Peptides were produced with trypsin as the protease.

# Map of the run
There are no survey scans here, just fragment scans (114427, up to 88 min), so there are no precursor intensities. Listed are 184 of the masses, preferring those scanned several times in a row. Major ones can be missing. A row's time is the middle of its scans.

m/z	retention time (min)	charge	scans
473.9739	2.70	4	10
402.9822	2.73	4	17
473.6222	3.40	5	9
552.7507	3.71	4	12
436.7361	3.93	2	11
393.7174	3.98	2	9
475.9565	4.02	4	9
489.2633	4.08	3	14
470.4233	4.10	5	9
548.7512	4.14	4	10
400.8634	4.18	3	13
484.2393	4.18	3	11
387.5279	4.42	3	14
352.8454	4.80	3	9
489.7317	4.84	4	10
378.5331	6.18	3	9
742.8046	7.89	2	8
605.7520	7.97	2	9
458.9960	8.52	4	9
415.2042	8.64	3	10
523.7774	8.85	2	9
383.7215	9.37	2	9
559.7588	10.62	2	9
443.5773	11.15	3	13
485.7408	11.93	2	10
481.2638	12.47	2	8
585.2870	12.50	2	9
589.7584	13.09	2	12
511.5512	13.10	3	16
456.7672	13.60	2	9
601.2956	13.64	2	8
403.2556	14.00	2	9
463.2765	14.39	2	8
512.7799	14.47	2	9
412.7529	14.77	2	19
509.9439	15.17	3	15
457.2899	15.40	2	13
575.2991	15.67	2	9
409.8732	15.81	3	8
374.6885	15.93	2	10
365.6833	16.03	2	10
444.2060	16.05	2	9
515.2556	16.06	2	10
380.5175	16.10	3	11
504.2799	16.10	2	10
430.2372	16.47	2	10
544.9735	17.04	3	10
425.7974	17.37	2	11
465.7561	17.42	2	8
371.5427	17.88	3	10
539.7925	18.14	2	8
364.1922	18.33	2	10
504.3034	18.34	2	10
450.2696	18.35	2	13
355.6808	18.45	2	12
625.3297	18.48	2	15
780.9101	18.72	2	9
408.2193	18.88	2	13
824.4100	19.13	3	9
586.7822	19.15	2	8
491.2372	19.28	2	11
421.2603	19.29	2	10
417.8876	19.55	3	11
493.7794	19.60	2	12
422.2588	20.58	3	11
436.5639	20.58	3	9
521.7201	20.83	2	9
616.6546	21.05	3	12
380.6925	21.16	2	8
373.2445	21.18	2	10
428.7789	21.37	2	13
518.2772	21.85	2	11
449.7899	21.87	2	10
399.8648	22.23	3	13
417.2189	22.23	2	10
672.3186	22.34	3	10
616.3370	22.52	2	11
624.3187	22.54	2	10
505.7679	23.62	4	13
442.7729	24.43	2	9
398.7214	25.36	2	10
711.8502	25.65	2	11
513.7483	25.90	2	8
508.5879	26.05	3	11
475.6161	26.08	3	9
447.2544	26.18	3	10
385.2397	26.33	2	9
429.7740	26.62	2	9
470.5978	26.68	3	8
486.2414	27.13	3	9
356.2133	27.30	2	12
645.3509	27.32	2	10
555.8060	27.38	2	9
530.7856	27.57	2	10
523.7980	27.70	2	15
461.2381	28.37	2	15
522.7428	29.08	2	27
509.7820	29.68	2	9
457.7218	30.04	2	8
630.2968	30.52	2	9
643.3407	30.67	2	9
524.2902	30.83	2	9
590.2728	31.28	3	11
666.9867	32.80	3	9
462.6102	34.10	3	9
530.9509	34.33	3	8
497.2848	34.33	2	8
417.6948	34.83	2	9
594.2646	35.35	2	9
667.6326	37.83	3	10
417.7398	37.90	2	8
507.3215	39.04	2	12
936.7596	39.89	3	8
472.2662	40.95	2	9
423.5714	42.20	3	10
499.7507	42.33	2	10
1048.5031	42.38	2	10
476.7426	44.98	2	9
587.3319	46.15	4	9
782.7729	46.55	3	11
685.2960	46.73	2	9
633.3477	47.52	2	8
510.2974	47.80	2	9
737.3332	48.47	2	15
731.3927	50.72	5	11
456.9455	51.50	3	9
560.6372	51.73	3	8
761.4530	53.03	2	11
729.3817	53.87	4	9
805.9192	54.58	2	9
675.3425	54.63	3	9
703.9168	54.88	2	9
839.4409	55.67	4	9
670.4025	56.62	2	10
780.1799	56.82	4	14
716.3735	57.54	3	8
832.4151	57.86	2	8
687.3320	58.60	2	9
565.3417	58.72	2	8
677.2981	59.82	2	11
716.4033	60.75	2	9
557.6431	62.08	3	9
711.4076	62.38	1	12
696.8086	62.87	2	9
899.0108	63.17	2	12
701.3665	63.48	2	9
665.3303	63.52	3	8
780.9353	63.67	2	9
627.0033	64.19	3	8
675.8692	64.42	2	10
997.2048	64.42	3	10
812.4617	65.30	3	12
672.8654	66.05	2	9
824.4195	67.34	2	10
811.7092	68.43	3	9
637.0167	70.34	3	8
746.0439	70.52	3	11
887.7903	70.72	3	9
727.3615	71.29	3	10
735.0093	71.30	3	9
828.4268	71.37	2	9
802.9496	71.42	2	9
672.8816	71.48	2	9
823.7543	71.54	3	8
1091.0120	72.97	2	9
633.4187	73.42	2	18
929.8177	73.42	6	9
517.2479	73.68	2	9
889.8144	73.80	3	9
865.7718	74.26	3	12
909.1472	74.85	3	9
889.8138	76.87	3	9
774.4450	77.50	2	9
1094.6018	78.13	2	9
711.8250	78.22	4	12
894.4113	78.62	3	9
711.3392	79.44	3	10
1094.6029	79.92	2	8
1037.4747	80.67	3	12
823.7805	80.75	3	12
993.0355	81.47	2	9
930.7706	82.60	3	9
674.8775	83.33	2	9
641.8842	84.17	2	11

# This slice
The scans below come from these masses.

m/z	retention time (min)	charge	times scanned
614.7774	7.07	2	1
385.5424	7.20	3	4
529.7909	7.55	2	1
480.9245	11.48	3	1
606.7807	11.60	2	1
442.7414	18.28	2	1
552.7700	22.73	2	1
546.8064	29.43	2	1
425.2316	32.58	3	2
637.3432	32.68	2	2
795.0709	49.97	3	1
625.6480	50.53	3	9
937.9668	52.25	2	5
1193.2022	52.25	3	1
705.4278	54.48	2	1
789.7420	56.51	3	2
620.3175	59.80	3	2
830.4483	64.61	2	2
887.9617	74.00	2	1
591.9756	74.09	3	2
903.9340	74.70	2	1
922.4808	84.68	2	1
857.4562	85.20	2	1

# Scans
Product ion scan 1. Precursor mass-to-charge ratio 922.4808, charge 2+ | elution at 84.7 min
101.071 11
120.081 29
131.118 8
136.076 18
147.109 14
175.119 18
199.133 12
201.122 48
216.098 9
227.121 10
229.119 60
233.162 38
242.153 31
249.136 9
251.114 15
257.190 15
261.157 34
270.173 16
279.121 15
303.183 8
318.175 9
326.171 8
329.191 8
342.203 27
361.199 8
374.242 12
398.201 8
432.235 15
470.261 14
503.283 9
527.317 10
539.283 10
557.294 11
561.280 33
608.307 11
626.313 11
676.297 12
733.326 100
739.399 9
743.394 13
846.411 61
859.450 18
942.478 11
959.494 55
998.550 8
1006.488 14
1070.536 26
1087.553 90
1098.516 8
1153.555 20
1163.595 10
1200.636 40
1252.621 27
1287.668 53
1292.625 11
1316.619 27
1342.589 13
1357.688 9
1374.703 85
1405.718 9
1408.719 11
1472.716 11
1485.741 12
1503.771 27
Proposed sequence: DLLQSSIQLIGDEAWR (prob. 99%)
Ions assigned:
101.071  imm. Q
175.119  y1
201.122  a2
216.098  internal-QS
229.119  b2
342.203  b3
361.199  y2
432.235  y3
470.261  b4
539.283  b5-H2O
557.294  b5
561.280  y4
626.313  b6-H2O
733.326  y6
739.399  b7-H2O
846.411  y7
959.494  y8
998.550  b9
1070.536  y9-NH3
1087.553  y9
1200.636  y10
1287.668  y11
1357.688  y12-NH3
1374.703  y12
1485.741  y13-NH3
Another precursor seems to contribute: LFLGVYFM[+15.9949]DQIEAGVK, 2+, precursor 923.48. Ions: b3 374.242, y5 503.283, y8 859.450, y9 1006.488, y10 1153.555, y11 1316.619, b12 1472.716

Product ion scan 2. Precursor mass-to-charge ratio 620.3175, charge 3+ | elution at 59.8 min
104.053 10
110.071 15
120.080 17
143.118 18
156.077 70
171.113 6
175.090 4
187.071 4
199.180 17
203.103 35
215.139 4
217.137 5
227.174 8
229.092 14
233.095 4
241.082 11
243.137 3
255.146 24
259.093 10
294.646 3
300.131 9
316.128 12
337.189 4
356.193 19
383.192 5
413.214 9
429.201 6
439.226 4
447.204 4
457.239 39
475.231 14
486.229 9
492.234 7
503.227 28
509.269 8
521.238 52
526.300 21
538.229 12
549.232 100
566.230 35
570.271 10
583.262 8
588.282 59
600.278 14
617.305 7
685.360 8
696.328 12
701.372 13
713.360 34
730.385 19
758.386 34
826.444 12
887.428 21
Proposed sequence: IINNAFGIEEGLMTTVH (prob. 99%)
Ions assigned:
104.053  imm. M
110.071  imm. H
120.080  imm. F
143.118  internal-GI-CO
156.077  y1
171.113  internal-GI
187.071  internal-EG
199.180  a2
203.103  internal-TT
227.174  b2
229.092  internal-NN
233.095  internal-MT
241.082  internal-EE-H2O
255.146  y2
259.093  internal-EE
294.646  y5++
300.131  internal-NNA
356.193  y3
413.214  internal-INNA
429.201  internal-GIEE
439.226  y4-H2O
457.239  y4
509.269  b5-NH3
526.300  b5
570.271  y5-H2O
588.282  y5
701.372  y6
713.360  b7-NH3
730.385  b7
758.386  y7
826.444  b8-NH3
887.428  y8

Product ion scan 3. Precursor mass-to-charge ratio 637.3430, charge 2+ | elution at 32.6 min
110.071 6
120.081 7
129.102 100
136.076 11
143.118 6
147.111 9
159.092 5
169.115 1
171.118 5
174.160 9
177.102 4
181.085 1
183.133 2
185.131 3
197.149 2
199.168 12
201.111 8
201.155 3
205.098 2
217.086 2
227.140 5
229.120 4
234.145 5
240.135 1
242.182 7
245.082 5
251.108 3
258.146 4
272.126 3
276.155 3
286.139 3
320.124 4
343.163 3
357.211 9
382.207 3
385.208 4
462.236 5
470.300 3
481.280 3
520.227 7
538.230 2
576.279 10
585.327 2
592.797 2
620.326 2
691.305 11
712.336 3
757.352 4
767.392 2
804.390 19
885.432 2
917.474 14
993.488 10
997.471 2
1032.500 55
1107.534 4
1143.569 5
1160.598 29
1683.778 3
Proposed sequence: IKDILDNWEK (prob. 99%)
Ions assigned:
129.102  y1-H2O
147.111  y1
159.092  imm. W
229.120  internal-DI
258.146  y2-H2O
276.155  y2
343.163  internal-LDN
357.211  b3
462.236  y3
470.300  b4
576.279  y4
691.305  y5
804.390  y6
917.474  y7
1032.500  y8
1143.569  y9-NH3
1160.598  y9

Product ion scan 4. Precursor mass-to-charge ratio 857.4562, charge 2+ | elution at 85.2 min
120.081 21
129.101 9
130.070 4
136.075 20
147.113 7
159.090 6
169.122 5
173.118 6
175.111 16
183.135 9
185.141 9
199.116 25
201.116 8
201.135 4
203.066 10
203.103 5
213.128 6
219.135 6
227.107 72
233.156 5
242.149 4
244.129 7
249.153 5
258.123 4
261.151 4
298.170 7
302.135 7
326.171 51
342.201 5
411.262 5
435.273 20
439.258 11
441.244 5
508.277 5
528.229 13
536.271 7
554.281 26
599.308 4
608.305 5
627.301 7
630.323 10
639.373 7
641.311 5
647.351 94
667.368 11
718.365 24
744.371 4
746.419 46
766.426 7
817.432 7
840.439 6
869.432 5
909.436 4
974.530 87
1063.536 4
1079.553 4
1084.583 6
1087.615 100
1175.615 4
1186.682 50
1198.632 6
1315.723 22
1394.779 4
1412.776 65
Proposed sequence: SDVPEVLDLVPDFIR (prob. 99%)
Ions assigned:
120.081  imm. F
203.066  b2
302.135  b3
326.171  internal-VPE
342.201  internal-EVL
435.273  y3
439.258  internal-PEVL
528.229  b5
554.281  internal-PEVLD
627.301  b6
630.323  y5-NH3
647.351  y5
667.368  internal-PEVLDL
746.419  y6
974.530  y8
1087.615  y9
1186.682  y10
1315.723  y11
1394.779  y12-H2O
1412.776  y12

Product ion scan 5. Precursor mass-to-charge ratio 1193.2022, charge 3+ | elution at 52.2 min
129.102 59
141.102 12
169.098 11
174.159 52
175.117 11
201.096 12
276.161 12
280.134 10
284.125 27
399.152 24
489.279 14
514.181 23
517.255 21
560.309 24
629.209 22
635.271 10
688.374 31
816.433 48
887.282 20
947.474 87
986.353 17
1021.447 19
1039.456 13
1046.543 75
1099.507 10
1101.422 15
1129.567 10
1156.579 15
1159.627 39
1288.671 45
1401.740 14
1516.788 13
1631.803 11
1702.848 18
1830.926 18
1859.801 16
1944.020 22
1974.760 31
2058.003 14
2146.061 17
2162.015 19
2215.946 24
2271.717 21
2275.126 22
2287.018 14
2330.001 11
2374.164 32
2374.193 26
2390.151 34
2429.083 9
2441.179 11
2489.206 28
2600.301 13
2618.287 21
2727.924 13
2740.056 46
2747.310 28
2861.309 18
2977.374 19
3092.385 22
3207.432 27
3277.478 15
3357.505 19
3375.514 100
Proposed sequence: EAPADDDDEEVDESDLKADDIEIVMQQANVTR at M+2 (prob. 99%)
Ions assigned:
141.102  internal-AP-CO
169.098  internal-AP
175.117  y1
280.134  b3-H2O
284.125  internal-PAD
399.152  internal-PADD
489.279  y4
514.181  internal-PADDD
560.309  y5
629.209  internal-PADDDD
688.374  y6
816.433  y7
947.474  y8
1046.543  y9
1129.567  y20-NH3++
1159.627  y10
1288.671  y11
1401.740  y12
1516.788  y13
1631.803  y14
1702.848  y15
1830.926  y16
1944.020  y17
2146.061  y19
2275.126  y20
2390.151  y21
2489.206  y22
2618.287  y23
2747.310  y24
2977.374  y26
3092.385  y27
3207.432  y28
3357.505  y30-H2O
3375.514  y30

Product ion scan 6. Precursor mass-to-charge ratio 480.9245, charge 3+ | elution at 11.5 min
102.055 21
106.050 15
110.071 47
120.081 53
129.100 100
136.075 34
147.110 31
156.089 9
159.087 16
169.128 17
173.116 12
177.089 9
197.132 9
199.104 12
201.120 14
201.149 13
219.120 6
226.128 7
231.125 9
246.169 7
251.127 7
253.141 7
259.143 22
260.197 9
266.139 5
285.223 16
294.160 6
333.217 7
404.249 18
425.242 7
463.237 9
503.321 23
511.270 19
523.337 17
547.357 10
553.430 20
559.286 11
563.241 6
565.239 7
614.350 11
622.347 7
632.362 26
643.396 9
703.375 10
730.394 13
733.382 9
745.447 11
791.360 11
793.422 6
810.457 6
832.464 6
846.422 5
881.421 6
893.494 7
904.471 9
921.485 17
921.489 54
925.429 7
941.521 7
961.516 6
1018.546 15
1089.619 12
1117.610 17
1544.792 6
Proposed sequence: KAGQTHLGQPVFAS (prob. 85%)
Ions assigned:
106.050  y1
110.071  imm. H
120.081  b3-H2O++
177.089  y2
793.422  b8
893.494  a9
904.471  b9-NH3
921.489  b9
1018.546  b10
1089.619  a11
1117.610  b11

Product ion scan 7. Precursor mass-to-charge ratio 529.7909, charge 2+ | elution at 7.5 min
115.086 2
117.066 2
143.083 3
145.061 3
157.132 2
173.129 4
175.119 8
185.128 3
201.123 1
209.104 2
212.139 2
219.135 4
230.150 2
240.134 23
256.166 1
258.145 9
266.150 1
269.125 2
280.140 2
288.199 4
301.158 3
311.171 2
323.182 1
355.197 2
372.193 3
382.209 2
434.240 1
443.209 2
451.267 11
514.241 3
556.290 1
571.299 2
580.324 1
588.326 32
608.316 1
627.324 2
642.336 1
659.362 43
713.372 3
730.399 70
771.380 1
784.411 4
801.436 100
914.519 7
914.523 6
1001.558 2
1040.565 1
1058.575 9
Proposed sequence: GSIAAAHYIR (prob. 99%)
Ions assigned:
115.086  internal-AA-CO
117.066  a2
143.083  internal-AA
145.061  b2
157.132  internal-IA-CO
173.129  internal-SI-CO
175.119  y1
185.128  internal-IA
201.123  internal-SI
209.104  internal-AH
230.150  a3
240.134  b3-H2O
256.166  internal-IAA
258.145  b3
280.140  internal-AAH
288.199  y2
311.171  b4-H2O
382.209  b5-H2O
434.240  y3-NH3
451.267  y3
571.299  y4-NH3
580.324  a7
588.326  y4
608.316  b7
642.336  y5-NH3
659.362  y5
713.372  y6-NH3
730.399  y6
771.380  b8
784.411  y7-NH3
801.436  y7
914.519  y8
1001.558  y9
1058.575  prec

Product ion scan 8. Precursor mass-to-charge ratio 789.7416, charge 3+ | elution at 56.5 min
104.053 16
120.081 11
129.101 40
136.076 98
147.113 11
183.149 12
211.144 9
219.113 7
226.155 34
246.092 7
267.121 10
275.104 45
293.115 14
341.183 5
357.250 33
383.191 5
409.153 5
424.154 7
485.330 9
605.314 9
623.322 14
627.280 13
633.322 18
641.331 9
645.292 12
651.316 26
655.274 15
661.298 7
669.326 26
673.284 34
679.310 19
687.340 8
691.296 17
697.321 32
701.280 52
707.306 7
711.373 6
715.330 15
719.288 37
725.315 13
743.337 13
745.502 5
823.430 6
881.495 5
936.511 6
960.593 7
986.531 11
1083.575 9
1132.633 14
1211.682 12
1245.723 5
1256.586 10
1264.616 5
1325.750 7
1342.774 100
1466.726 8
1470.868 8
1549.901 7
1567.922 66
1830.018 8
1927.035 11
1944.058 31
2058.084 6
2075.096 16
Proposed sequence: [+42.0106]-SYMNFDPKPLGDTNIFKPIK (prob. 99%)
Ions assigned:
104.053  imm. M
120.081  imm. F
129.101  y1-H2O
136.076  imm. Y
147.113  y1
183.149  internal-PL-CO
211.144  internal-PL
226.155  internal-PK
246.092  internal-MN
275.104  b2-H2O
293.115  b2
341.183  internal-DPK
357.250  y3
383.191  internal-PLGD
409.153  internal-YMN
424.154  b3
745.502  y6
960.593  y8
1132.633  y10
1245.723  y11
1325.750  y12-NH3
1342.774  y12
1470.868  y13
1549.901  y14-H2O
1567.922  y14
1830.018  y16
1927.035  y17-NH3
1944.058  y17
2058.084  y18-NH3
2075.096  y18

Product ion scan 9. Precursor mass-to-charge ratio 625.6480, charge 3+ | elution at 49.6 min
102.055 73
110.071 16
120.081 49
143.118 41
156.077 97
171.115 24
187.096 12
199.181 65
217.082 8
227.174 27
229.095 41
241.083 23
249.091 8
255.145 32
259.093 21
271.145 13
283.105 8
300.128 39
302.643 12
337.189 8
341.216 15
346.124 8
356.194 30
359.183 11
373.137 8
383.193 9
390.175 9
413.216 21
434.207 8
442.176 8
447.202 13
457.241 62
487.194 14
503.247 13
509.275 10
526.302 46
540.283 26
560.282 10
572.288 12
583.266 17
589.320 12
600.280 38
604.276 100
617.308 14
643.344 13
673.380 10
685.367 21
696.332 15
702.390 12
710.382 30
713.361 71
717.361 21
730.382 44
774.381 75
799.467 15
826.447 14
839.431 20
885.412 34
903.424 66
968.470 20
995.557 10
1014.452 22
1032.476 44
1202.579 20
Relative to scan 2, this peptide measures about 15.99 Da heavier. Recurring here: scan 2's b2, b5, b7, y1, y2, y3 and y4. Moved by the same mass, divided by the ion's charge: that scan's y5 to 604.276, y5++ to 302.643, y6 to 717.361, y7 to 774.381, y8 to 903.424.
Proposed sequence: IINNAFGIEEGLM[+15.9949]TTVH (prob. 99%)
Ions assigned:
102.055  imm. E
110.071  imm. H
120.081  imm. F
156.077  y1
199.181  a2
227.174  b2
229.095  internal-NN
241.083  internal-EE-H2O
249.091  internal-M[+15.9949]T
255.145  y2
259.093  internal-EE
300.128  internal-NNA
302.643  y5++
341.216  b3
356.194  y3
359.183  y6++
390.175  internal-NAFG
413.216  internal-INNA
447.202  internal-NNAF
457.241  y4
509.275  b5-NH3
526.302  b5
604.276  y5
702.390  a7
710.382  y7-CH4SO
713.361  b7-NH3
717.361  y6
730.382  b7
774.381  y7
826.447  b8-NH3
839.431  y8-CH4SO
885.412  y8-H2O
903.424  y8
968.470  y9-CH4SO
1014.452  y9-H2O
1032.476  y9
1202.579  y11

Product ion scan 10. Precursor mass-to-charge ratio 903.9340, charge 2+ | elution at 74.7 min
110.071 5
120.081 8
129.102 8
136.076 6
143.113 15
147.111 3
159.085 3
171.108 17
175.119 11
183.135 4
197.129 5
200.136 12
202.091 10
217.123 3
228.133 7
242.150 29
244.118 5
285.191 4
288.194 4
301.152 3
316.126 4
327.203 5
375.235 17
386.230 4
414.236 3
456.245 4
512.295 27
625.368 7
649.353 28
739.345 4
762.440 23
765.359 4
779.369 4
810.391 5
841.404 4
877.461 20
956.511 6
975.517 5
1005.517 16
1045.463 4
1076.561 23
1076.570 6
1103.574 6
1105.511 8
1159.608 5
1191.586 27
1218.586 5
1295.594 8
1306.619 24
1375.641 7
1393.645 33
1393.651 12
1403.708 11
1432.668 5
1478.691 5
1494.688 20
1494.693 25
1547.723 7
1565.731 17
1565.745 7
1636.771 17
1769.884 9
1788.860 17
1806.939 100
Proposed sequence: GLAATSDDAQDIHHSIR (prob. 90%)
Ions assigned:
110.071  imm. H
175.119  y1
242.150  b3
375.235  y3
414.236  b5
512.295  y4
649.353  y5
739.345  y13-NH3++
762.440  y6
877.461  y7
1005.517  y8
1076.561  y9
1191.586  y10
1295.594  b13
1306.619  y11
1375.641  y12-H2O
1393.645  y12
1494.693  y13
1547.723  y14-H2O
1565.731  y14
1636.771  y15

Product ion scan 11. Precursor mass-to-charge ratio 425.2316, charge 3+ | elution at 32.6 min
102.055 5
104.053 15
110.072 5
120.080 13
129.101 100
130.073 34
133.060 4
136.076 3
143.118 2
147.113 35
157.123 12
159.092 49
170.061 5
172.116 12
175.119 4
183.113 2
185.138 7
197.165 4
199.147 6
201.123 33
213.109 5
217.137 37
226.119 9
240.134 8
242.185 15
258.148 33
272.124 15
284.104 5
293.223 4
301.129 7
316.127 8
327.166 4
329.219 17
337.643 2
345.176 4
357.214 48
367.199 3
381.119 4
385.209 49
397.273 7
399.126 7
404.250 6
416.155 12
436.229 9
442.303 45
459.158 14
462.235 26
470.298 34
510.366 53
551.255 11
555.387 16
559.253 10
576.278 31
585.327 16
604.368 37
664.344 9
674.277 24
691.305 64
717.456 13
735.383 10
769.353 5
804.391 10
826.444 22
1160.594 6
Same neutral mass as scan 3, at another charge and at about the same time. Shared peaks include scan 3's b3, b4, y1, y3, y4, y5, y6 and y9.
Proposed sequence: IKDILDNWEK (prob. 99%)
Ions assigned:
102.055  imm. E
129.101  y1-H2O
147.113  y1
159.092  imm. W
242.185  b2
258.148  y2-H2O
329.219  a3
337.643  y5-NH3++
357.214  b3
416.155  internal-DNW
442.303  a4
462.235  y3
470.298  b4
559.253  y4-NH3
576.278  y4
674.277  y5-NH3
691.305  y5
804.391  y6
1160.594  y9

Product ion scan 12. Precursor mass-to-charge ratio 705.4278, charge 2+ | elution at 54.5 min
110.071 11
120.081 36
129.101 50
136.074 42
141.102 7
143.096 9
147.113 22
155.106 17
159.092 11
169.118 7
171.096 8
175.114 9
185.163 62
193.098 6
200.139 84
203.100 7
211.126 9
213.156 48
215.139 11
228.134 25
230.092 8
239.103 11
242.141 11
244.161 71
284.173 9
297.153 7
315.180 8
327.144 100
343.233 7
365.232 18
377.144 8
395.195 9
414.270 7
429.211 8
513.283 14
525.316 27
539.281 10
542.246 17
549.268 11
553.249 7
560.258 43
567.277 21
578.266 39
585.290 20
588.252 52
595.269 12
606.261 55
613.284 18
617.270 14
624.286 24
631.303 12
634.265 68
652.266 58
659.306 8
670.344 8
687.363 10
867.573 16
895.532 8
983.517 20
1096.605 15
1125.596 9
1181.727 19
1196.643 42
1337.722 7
Proposed sequence: NINSLQILVAVPK at M+1 (prob. 99%)
Ions assigned:
129.101  y1-H2O
147.113  y1
200.139  a2
228.134  b2
244.161  y2
343.233  y3
414.270  y4
429.211  b4
670.344  b6
867.573  y8
1181.727  y11

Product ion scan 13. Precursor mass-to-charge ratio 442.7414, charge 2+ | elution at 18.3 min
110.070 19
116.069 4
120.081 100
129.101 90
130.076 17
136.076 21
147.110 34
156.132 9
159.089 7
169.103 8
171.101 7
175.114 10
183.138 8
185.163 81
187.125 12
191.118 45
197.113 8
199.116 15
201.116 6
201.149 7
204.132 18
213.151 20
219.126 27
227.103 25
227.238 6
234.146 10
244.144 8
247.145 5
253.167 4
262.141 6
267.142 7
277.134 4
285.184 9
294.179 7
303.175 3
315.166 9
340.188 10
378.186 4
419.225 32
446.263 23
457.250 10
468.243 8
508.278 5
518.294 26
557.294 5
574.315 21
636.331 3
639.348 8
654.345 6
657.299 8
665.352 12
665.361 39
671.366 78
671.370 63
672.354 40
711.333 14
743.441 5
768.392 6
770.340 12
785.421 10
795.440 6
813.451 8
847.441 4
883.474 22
Proposed sequence: AFFVGGASK at M+1 (prob. 99%)
Ions assigned:
120.081  imm. F
129.101  y1-H2O
147.110  y1
191.118  a2
234.146  y2
419.225  y5
518.294  y6
665.361  y7
883.474  prec

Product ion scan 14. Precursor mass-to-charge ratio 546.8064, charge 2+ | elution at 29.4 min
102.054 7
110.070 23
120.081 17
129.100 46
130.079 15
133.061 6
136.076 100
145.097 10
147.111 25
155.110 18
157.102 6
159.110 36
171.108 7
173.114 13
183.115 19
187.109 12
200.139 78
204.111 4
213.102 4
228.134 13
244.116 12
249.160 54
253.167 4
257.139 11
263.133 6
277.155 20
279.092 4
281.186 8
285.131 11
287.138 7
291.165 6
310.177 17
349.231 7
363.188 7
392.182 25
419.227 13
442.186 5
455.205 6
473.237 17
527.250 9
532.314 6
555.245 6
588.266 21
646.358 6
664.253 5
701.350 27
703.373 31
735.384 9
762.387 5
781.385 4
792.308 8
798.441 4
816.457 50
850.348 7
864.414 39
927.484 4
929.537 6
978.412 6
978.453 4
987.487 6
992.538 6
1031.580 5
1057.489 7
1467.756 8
Proposed sequence: YLLGNIGAGSK (prob. 99%)
Ions assigned:
136.076  imm. Y
147.111  y1
249.160  a2
277.155  b2
291.165  y3
419.227  y5
532.314  y6
646.358  y7
703.373  y8
798.441  y9-H2O
816.457  y9
929.537  y10

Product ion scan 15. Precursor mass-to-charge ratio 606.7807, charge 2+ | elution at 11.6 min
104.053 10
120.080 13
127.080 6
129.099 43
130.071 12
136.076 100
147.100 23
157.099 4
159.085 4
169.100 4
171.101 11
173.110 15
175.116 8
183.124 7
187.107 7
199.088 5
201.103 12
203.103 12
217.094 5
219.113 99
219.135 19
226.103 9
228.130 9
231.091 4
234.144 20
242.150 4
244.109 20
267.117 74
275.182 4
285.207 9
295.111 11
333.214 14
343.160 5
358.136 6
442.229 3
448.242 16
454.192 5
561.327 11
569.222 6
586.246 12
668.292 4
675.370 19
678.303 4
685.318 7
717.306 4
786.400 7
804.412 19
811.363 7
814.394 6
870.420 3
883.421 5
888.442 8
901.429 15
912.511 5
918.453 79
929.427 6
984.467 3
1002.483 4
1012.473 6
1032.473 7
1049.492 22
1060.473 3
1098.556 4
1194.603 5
Proposed sequence: YMNENLDVSK (prob. 99%)
Ions assigned:
104.053  imm. M
136.076  imm. Y
187.107  internal-VS
234.144  y2
267.117  a2
295.111  b2
333.214  y3
343.160  internal-NLD
358.136  internal-NEN
442.229  internal-NLDV
448.242  y4
561.327  y5
675.370  y6
786.400  y7-H2O
804.412  y7
901.429  y8-NH3
918.453  y8
1032.473  y9-NH3
1049.492  y9

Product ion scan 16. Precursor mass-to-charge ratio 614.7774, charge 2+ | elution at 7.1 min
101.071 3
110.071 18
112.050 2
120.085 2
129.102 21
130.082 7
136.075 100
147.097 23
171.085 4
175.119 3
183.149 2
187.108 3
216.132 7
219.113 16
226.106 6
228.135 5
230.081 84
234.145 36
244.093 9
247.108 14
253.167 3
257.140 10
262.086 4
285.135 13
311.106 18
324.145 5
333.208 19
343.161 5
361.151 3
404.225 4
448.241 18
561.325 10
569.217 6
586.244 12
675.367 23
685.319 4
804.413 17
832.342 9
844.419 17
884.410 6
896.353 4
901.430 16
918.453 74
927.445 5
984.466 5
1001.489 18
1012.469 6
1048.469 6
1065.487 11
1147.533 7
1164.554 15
Relative to scan 15, this peptide measures about 15.99 Da heavier. Recurring here: scan 15's y2, y4, y5, y6, y7 and y8. Shifted by that mass: scan 15's b2 to 311.106, y9 to 1065.487.
Proposed sequence: YM[+15.9949]NENLDVSK (prob. 99%)
Ions assigned:
129.102  y1-H2O
136.075  imm. Y
187.108  internal-VS
216.132  y2-H2O
228.135  internal-NL
234.145  y2
244.093  internal-NE
247.108  b2-CH4SO
262.086  internal-M[+15.9949]N
311.106  b2
343.161  internal-NLD
361.151  b3-CH4SO
448.241  y4
561.325  y5
675.367  y6
804.413  y7
832.342  b7-CH4SO
896.353  b7
901.430  y8-NH3
918.453  y8
1001.489  y9-CH4SO
1048.469  y9-NH3
1065.487  y9

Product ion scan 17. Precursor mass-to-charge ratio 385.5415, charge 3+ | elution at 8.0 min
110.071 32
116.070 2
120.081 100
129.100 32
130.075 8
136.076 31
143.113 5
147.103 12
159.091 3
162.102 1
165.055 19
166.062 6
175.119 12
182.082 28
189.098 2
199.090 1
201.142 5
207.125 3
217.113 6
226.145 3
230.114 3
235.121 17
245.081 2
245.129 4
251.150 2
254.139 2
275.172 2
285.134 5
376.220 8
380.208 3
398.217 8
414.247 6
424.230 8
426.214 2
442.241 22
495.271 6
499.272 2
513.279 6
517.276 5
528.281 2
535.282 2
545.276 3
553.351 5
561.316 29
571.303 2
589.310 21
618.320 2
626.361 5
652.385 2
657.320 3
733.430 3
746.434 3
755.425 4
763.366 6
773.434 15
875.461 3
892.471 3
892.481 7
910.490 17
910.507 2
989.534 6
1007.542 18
Proposed sequence: FPHFIHTQK (prob. 99%)
Ions assigned:
110.071  imm. H
120.081  imm. F
245.129  b2
275.172  y2
376.220  y3
398.217  internal-HFI
495.271  y4-H2O
513.279  y4
626.361  y5
755.425  y6-H2O
773.434  y6
892.481  y7-H2O
910.490  y7
989.534  y8-H2O
1007.542  y8

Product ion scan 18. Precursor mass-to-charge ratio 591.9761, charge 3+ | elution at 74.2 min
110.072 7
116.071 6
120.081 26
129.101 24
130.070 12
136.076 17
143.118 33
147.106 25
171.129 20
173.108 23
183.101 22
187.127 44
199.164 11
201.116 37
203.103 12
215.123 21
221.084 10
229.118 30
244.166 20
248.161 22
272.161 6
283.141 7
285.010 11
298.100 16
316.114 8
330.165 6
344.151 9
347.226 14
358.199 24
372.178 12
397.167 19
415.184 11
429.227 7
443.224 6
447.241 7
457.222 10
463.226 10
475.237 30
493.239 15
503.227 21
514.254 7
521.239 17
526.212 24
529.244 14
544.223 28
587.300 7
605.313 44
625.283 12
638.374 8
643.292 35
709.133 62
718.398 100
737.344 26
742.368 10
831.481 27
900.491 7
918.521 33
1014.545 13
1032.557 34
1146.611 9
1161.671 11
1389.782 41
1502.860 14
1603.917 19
Proposed sequence: EADVEVVNSLLEEVTK (prob. 99%)
Ions assigned:
116.071  y2-NH3++
129.101  y1-H2O
248.161  y2
298.100  b3-H2O
316.114  b3
330.165  internal-EVT
347.226  y3
372.178  internal-LEE
397.167  b4-H2O
415.184  b4
526.212  b5-H2O
544.223  b5
587.300  y5-H2O
605.313  y5
625.283  b6-H2O
643.292  b6
718.398  y6
742.368  b7
831.481  y7
918.521  y8
1014.545  y9-H2O
1032.557  y9

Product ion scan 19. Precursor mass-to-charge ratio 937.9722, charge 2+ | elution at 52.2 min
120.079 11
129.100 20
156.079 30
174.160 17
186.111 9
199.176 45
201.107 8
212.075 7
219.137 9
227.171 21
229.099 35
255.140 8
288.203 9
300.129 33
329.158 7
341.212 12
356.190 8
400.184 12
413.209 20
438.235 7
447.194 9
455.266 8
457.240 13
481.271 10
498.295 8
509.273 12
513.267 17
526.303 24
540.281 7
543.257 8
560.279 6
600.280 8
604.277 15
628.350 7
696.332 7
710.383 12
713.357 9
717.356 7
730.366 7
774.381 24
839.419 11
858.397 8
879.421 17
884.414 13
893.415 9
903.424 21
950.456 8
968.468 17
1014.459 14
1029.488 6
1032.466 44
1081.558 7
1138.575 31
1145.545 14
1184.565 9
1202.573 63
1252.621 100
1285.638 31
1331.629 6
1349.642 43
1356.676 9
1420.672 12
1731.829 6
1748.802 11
Same neutral mass as scan 9, at another charge, but 3 min later. The peaks in common include scan 9's y3, y4, y5, y6, y7, y8, y9 and y11.
Proposed sequence: IINNAFGIEEGLM[+15.9949]TTVH (prob. 99%)
Ions assigned:
120.079  imm. F
156.079  y1
227.171  b2
300.129  internal-NNA
341.212  b3
356.190  y3
438.235  b4-NH3
455.266  b4
457.240  y4
509.273  b5-NH3
526.303  b5
540.281  y5-CH4SO
604.277  y5
710.383  y7-CH4SO
713.357  b7-NH3
717.356  y6
774.381  y7
839.419  y8-CH4SO
903.424  y8
968.468  y9-CH4SO
1014.459  y9-H2O
1032.466  y9
1081.558  y10-CH4SO
1138.575  y11-CH4SO
1145.545  y10
1184.565  y11-H2O
1202.573  y11
1285.638  y12-CH4SO
1331.629  y12-H2O
1349.642  y12
1356.676  y13-CH4SO
1420.672  y13

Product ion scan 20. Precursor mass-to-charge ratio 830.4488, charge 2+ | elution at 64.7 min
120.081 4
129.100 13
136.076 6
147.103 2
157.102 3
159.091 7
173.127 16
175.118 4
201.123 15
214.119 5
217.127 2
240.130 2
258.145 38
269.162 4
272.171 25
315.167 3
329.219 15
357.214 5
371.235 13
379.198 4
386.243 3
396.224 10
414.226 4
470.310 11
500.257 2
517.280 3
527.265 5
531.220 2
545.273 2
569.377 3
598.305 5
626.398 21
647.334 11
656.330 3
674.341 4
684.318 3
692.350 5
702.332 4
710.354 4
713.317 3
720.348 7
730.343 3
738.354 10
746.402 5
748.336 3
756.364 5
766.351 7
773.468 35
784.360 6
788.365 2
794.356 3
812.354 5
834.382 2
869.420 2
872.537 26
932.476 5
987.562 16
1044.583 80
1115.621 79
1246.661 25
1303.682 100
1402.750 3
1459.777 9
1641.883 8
Proposed sequence: SLGVGMAGDVFGVVVPR (prob. 99%)
Ions assigned:
120.081  imm. F
173.127  a2
175.118  y1
201.123  b2
214.119  internal-GVG
258.145  b3
272.171  y2
329.219  a4
357.214  b4
396.224  b5-H2O
470.310  y4
517.280  a6
527.265  b6-H2O
545.273  b6
569.377  y5
598.305  b7-H2O
626.398  y6
773.468  y7
788.365  b9
869.420  b10-H2O
872.537  y8
987.562  y9
1044.583  y10
1115.621  y11
1246.661  y12
1303.682  y13
1402.750  y14
1459.777  y15

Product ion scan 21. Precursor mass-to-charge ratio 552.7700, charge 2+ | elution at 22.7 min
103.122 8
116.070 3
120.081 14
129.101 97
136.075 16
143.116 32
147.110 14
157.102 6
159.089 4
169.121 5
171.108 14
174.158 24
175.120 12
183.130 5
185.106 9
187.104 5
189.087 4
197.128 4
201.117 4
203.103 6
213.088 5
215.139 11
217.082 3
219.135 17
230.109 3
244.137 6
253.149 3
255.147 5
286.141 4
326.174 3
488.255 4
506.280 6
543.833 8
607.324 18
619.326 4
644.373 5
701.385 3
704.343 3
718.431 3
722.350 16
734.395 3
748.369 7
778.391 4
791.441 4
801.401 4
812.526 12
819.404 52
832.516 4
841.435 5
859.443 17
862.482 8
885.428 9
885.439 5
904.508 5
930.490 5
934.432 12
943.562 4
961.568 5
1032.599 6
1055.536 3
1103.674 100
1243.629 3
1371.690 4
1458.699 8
Proposed sequence: GIDPDTSMLR (prob. 95%)
Ions assigned:
143.116  a2
175.120  y1
286.141  b3
326.174  internal-IDP
506.280  y4
607.324  y5
704.343  y6-H2O
722.350  y6
801.401  y7-H2O
819.404  y7
934.432  y8

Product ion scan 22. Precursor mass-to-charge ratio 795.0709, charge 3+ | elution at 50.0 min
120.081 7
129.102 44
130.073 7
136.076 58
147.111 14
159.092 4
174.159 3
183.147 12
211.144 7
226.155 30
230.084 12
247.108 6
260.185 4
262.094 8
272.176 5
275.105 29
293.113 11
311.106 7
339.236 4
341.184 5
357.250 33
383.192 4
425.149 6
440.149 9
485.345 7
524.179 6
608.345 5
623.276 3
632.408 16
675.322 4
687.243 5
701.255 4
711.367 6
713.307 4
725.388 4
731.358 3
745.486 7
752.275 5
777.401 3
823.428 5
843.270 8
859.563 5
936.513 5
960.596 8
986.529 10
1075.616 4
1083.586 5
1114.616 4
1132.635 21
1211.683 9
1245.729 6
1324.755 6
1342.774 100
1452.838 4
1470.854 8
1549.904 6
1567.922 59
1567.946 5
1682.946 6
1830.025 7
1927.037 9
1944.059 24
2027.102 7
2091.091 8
Relative to scan 8, the neutral mass is about 15.99 Da heavier. The peaks in common include that scan's y8, y10, y11, y12, y13, y14, y16 and y17. Moved by the same mass: that scan's b3 to 440.149, y18 to 2091.091.
Proposed sequence: [+42.0106]-SYM[+15.9949]NFDPKPLGDTNIFKPIK (prob. 99%)
Ions assigned:
120.081  imm. F
129.102  y1-H2O
136.076  imm. Y
147.111  y1
183.147  internal-PL-CO
211.144  internal-PL
226.155  internal-PK
275.105  b2-H2O
293.113  b2
311.106  internal-YM[+15.9949]
339.236  y3-H2O
341.184  internal-DPK
357.250  y3
383.192  internal-PLGD
425.149  internal-YM[+15.9949]N
440.149  b3
485.345  y4
524.179  internal-M[+15.9949]NFD
608.345  internal-PKPLGD
632.408  y5
701.255  b5
960.596  y8
1075.616  y9
1114.616  y10-H2O
1132.635  y10
1245.729  y11
1324.755  y12-H2O
1342.774  y12
1470.854  y13
1549.904  y14-H2O
1567.922  y14
1682.946  y15
1830.025  y16
1927.037  y17-NH3
1944.059  y17
2027.102  y18-CH4SO
2091.091  y18

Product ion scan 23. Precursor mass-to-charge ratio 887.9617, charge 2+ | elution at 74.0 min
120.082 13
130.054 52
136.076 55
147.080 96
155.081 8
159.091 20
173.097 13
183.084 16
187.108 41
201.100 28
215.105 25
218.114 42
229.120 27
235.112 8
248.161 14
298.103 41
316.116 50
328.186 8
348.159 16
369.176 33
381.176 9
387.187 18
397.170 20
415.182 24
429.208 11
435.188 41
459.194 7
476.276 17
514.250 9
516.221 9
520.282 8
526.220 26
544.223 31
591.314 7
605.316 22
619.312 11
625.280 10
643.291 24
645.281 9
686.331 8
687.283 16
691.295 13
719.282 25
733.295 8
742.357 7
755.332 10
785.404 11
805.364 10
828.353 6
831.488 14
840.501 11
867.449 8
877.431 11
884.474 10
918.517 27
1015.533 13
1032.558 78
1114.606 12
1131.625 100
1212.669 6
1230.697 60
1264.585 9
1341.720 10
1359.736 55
Proposed sequence: EADVEVVNSLLEEVTK at M+1 (prob. 99%)
Ions assigned:
187.108  internal-DV-CO
215.105  internal-DV
229.120  internal-VE
248.161  y2
298.103  b3-H2O
316.116  b3
328.186  internal-VEV
387.187  a4
397.170  b4-H2O
415.182  b4
476.276  y4
526.220  b5-H2O
544.223  b5
605.316  y5
625.280  b6-H2O
643.291  b6
742.357  b7
831.488  y7
918.517  y8
1015.533  y9-NH3
1032.558  y9
1114.606  y10-NH3
1131.625  y10
1212.669  y11-H2O
1230.697  y11
1341.720  y12-H2O
1359.736  y12

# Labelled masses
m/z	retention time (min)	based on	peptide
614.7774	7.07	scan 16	YM[+15.9949]NENLDVSK
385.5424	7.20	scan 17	FPHFIHTQK
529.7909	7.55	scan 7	GSIAAAHYIR
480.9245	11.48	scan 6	KAGQTHLGQPVFAS
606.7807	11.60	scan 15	YMNENLDVSK
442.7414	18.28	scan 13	AFFVGGASK at M+1
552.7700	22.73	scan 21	GIDPDTSMLR
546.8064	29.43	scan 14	YLLGNIGAGSK
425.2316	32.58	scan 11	IKDILDNWEK
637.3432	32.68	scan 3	IKDILDNWEK
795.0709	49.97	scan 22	[+42.0106]-SYM[+15.9949]NFDPKPLGDTNIFKPIK
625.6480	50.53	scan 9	IINNAFGIEEGLM[+15.9949]TTVH
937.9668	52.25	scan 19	IINNAFGIEEGLM[+15.9949]TTVH
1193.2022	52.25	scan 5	EAPADDDDEEVDESDLKADDIEIVMQQANVTR at M+2
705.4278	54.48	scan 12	NINSLQILVAVPK at M+1
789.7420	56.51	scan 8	[+42.0106]-SYMNFDPKPLGDTNIFKPIK
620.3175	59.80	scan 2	IINNAFGIEEGLMTTVH
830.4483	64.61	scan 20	SLGVGMAGDVFGVVVPR
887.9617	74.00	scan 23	EADVEVVNSLLEEVTK at M+1
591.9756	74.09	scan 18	EADVEVVNSLLEEVTK
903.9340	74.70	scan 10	GLAATSDDAQDIHHSIR
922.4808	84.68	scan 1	DLLQSSIQLIGDEAWR
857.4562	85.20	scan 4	SDVPEVLDLVPDFIR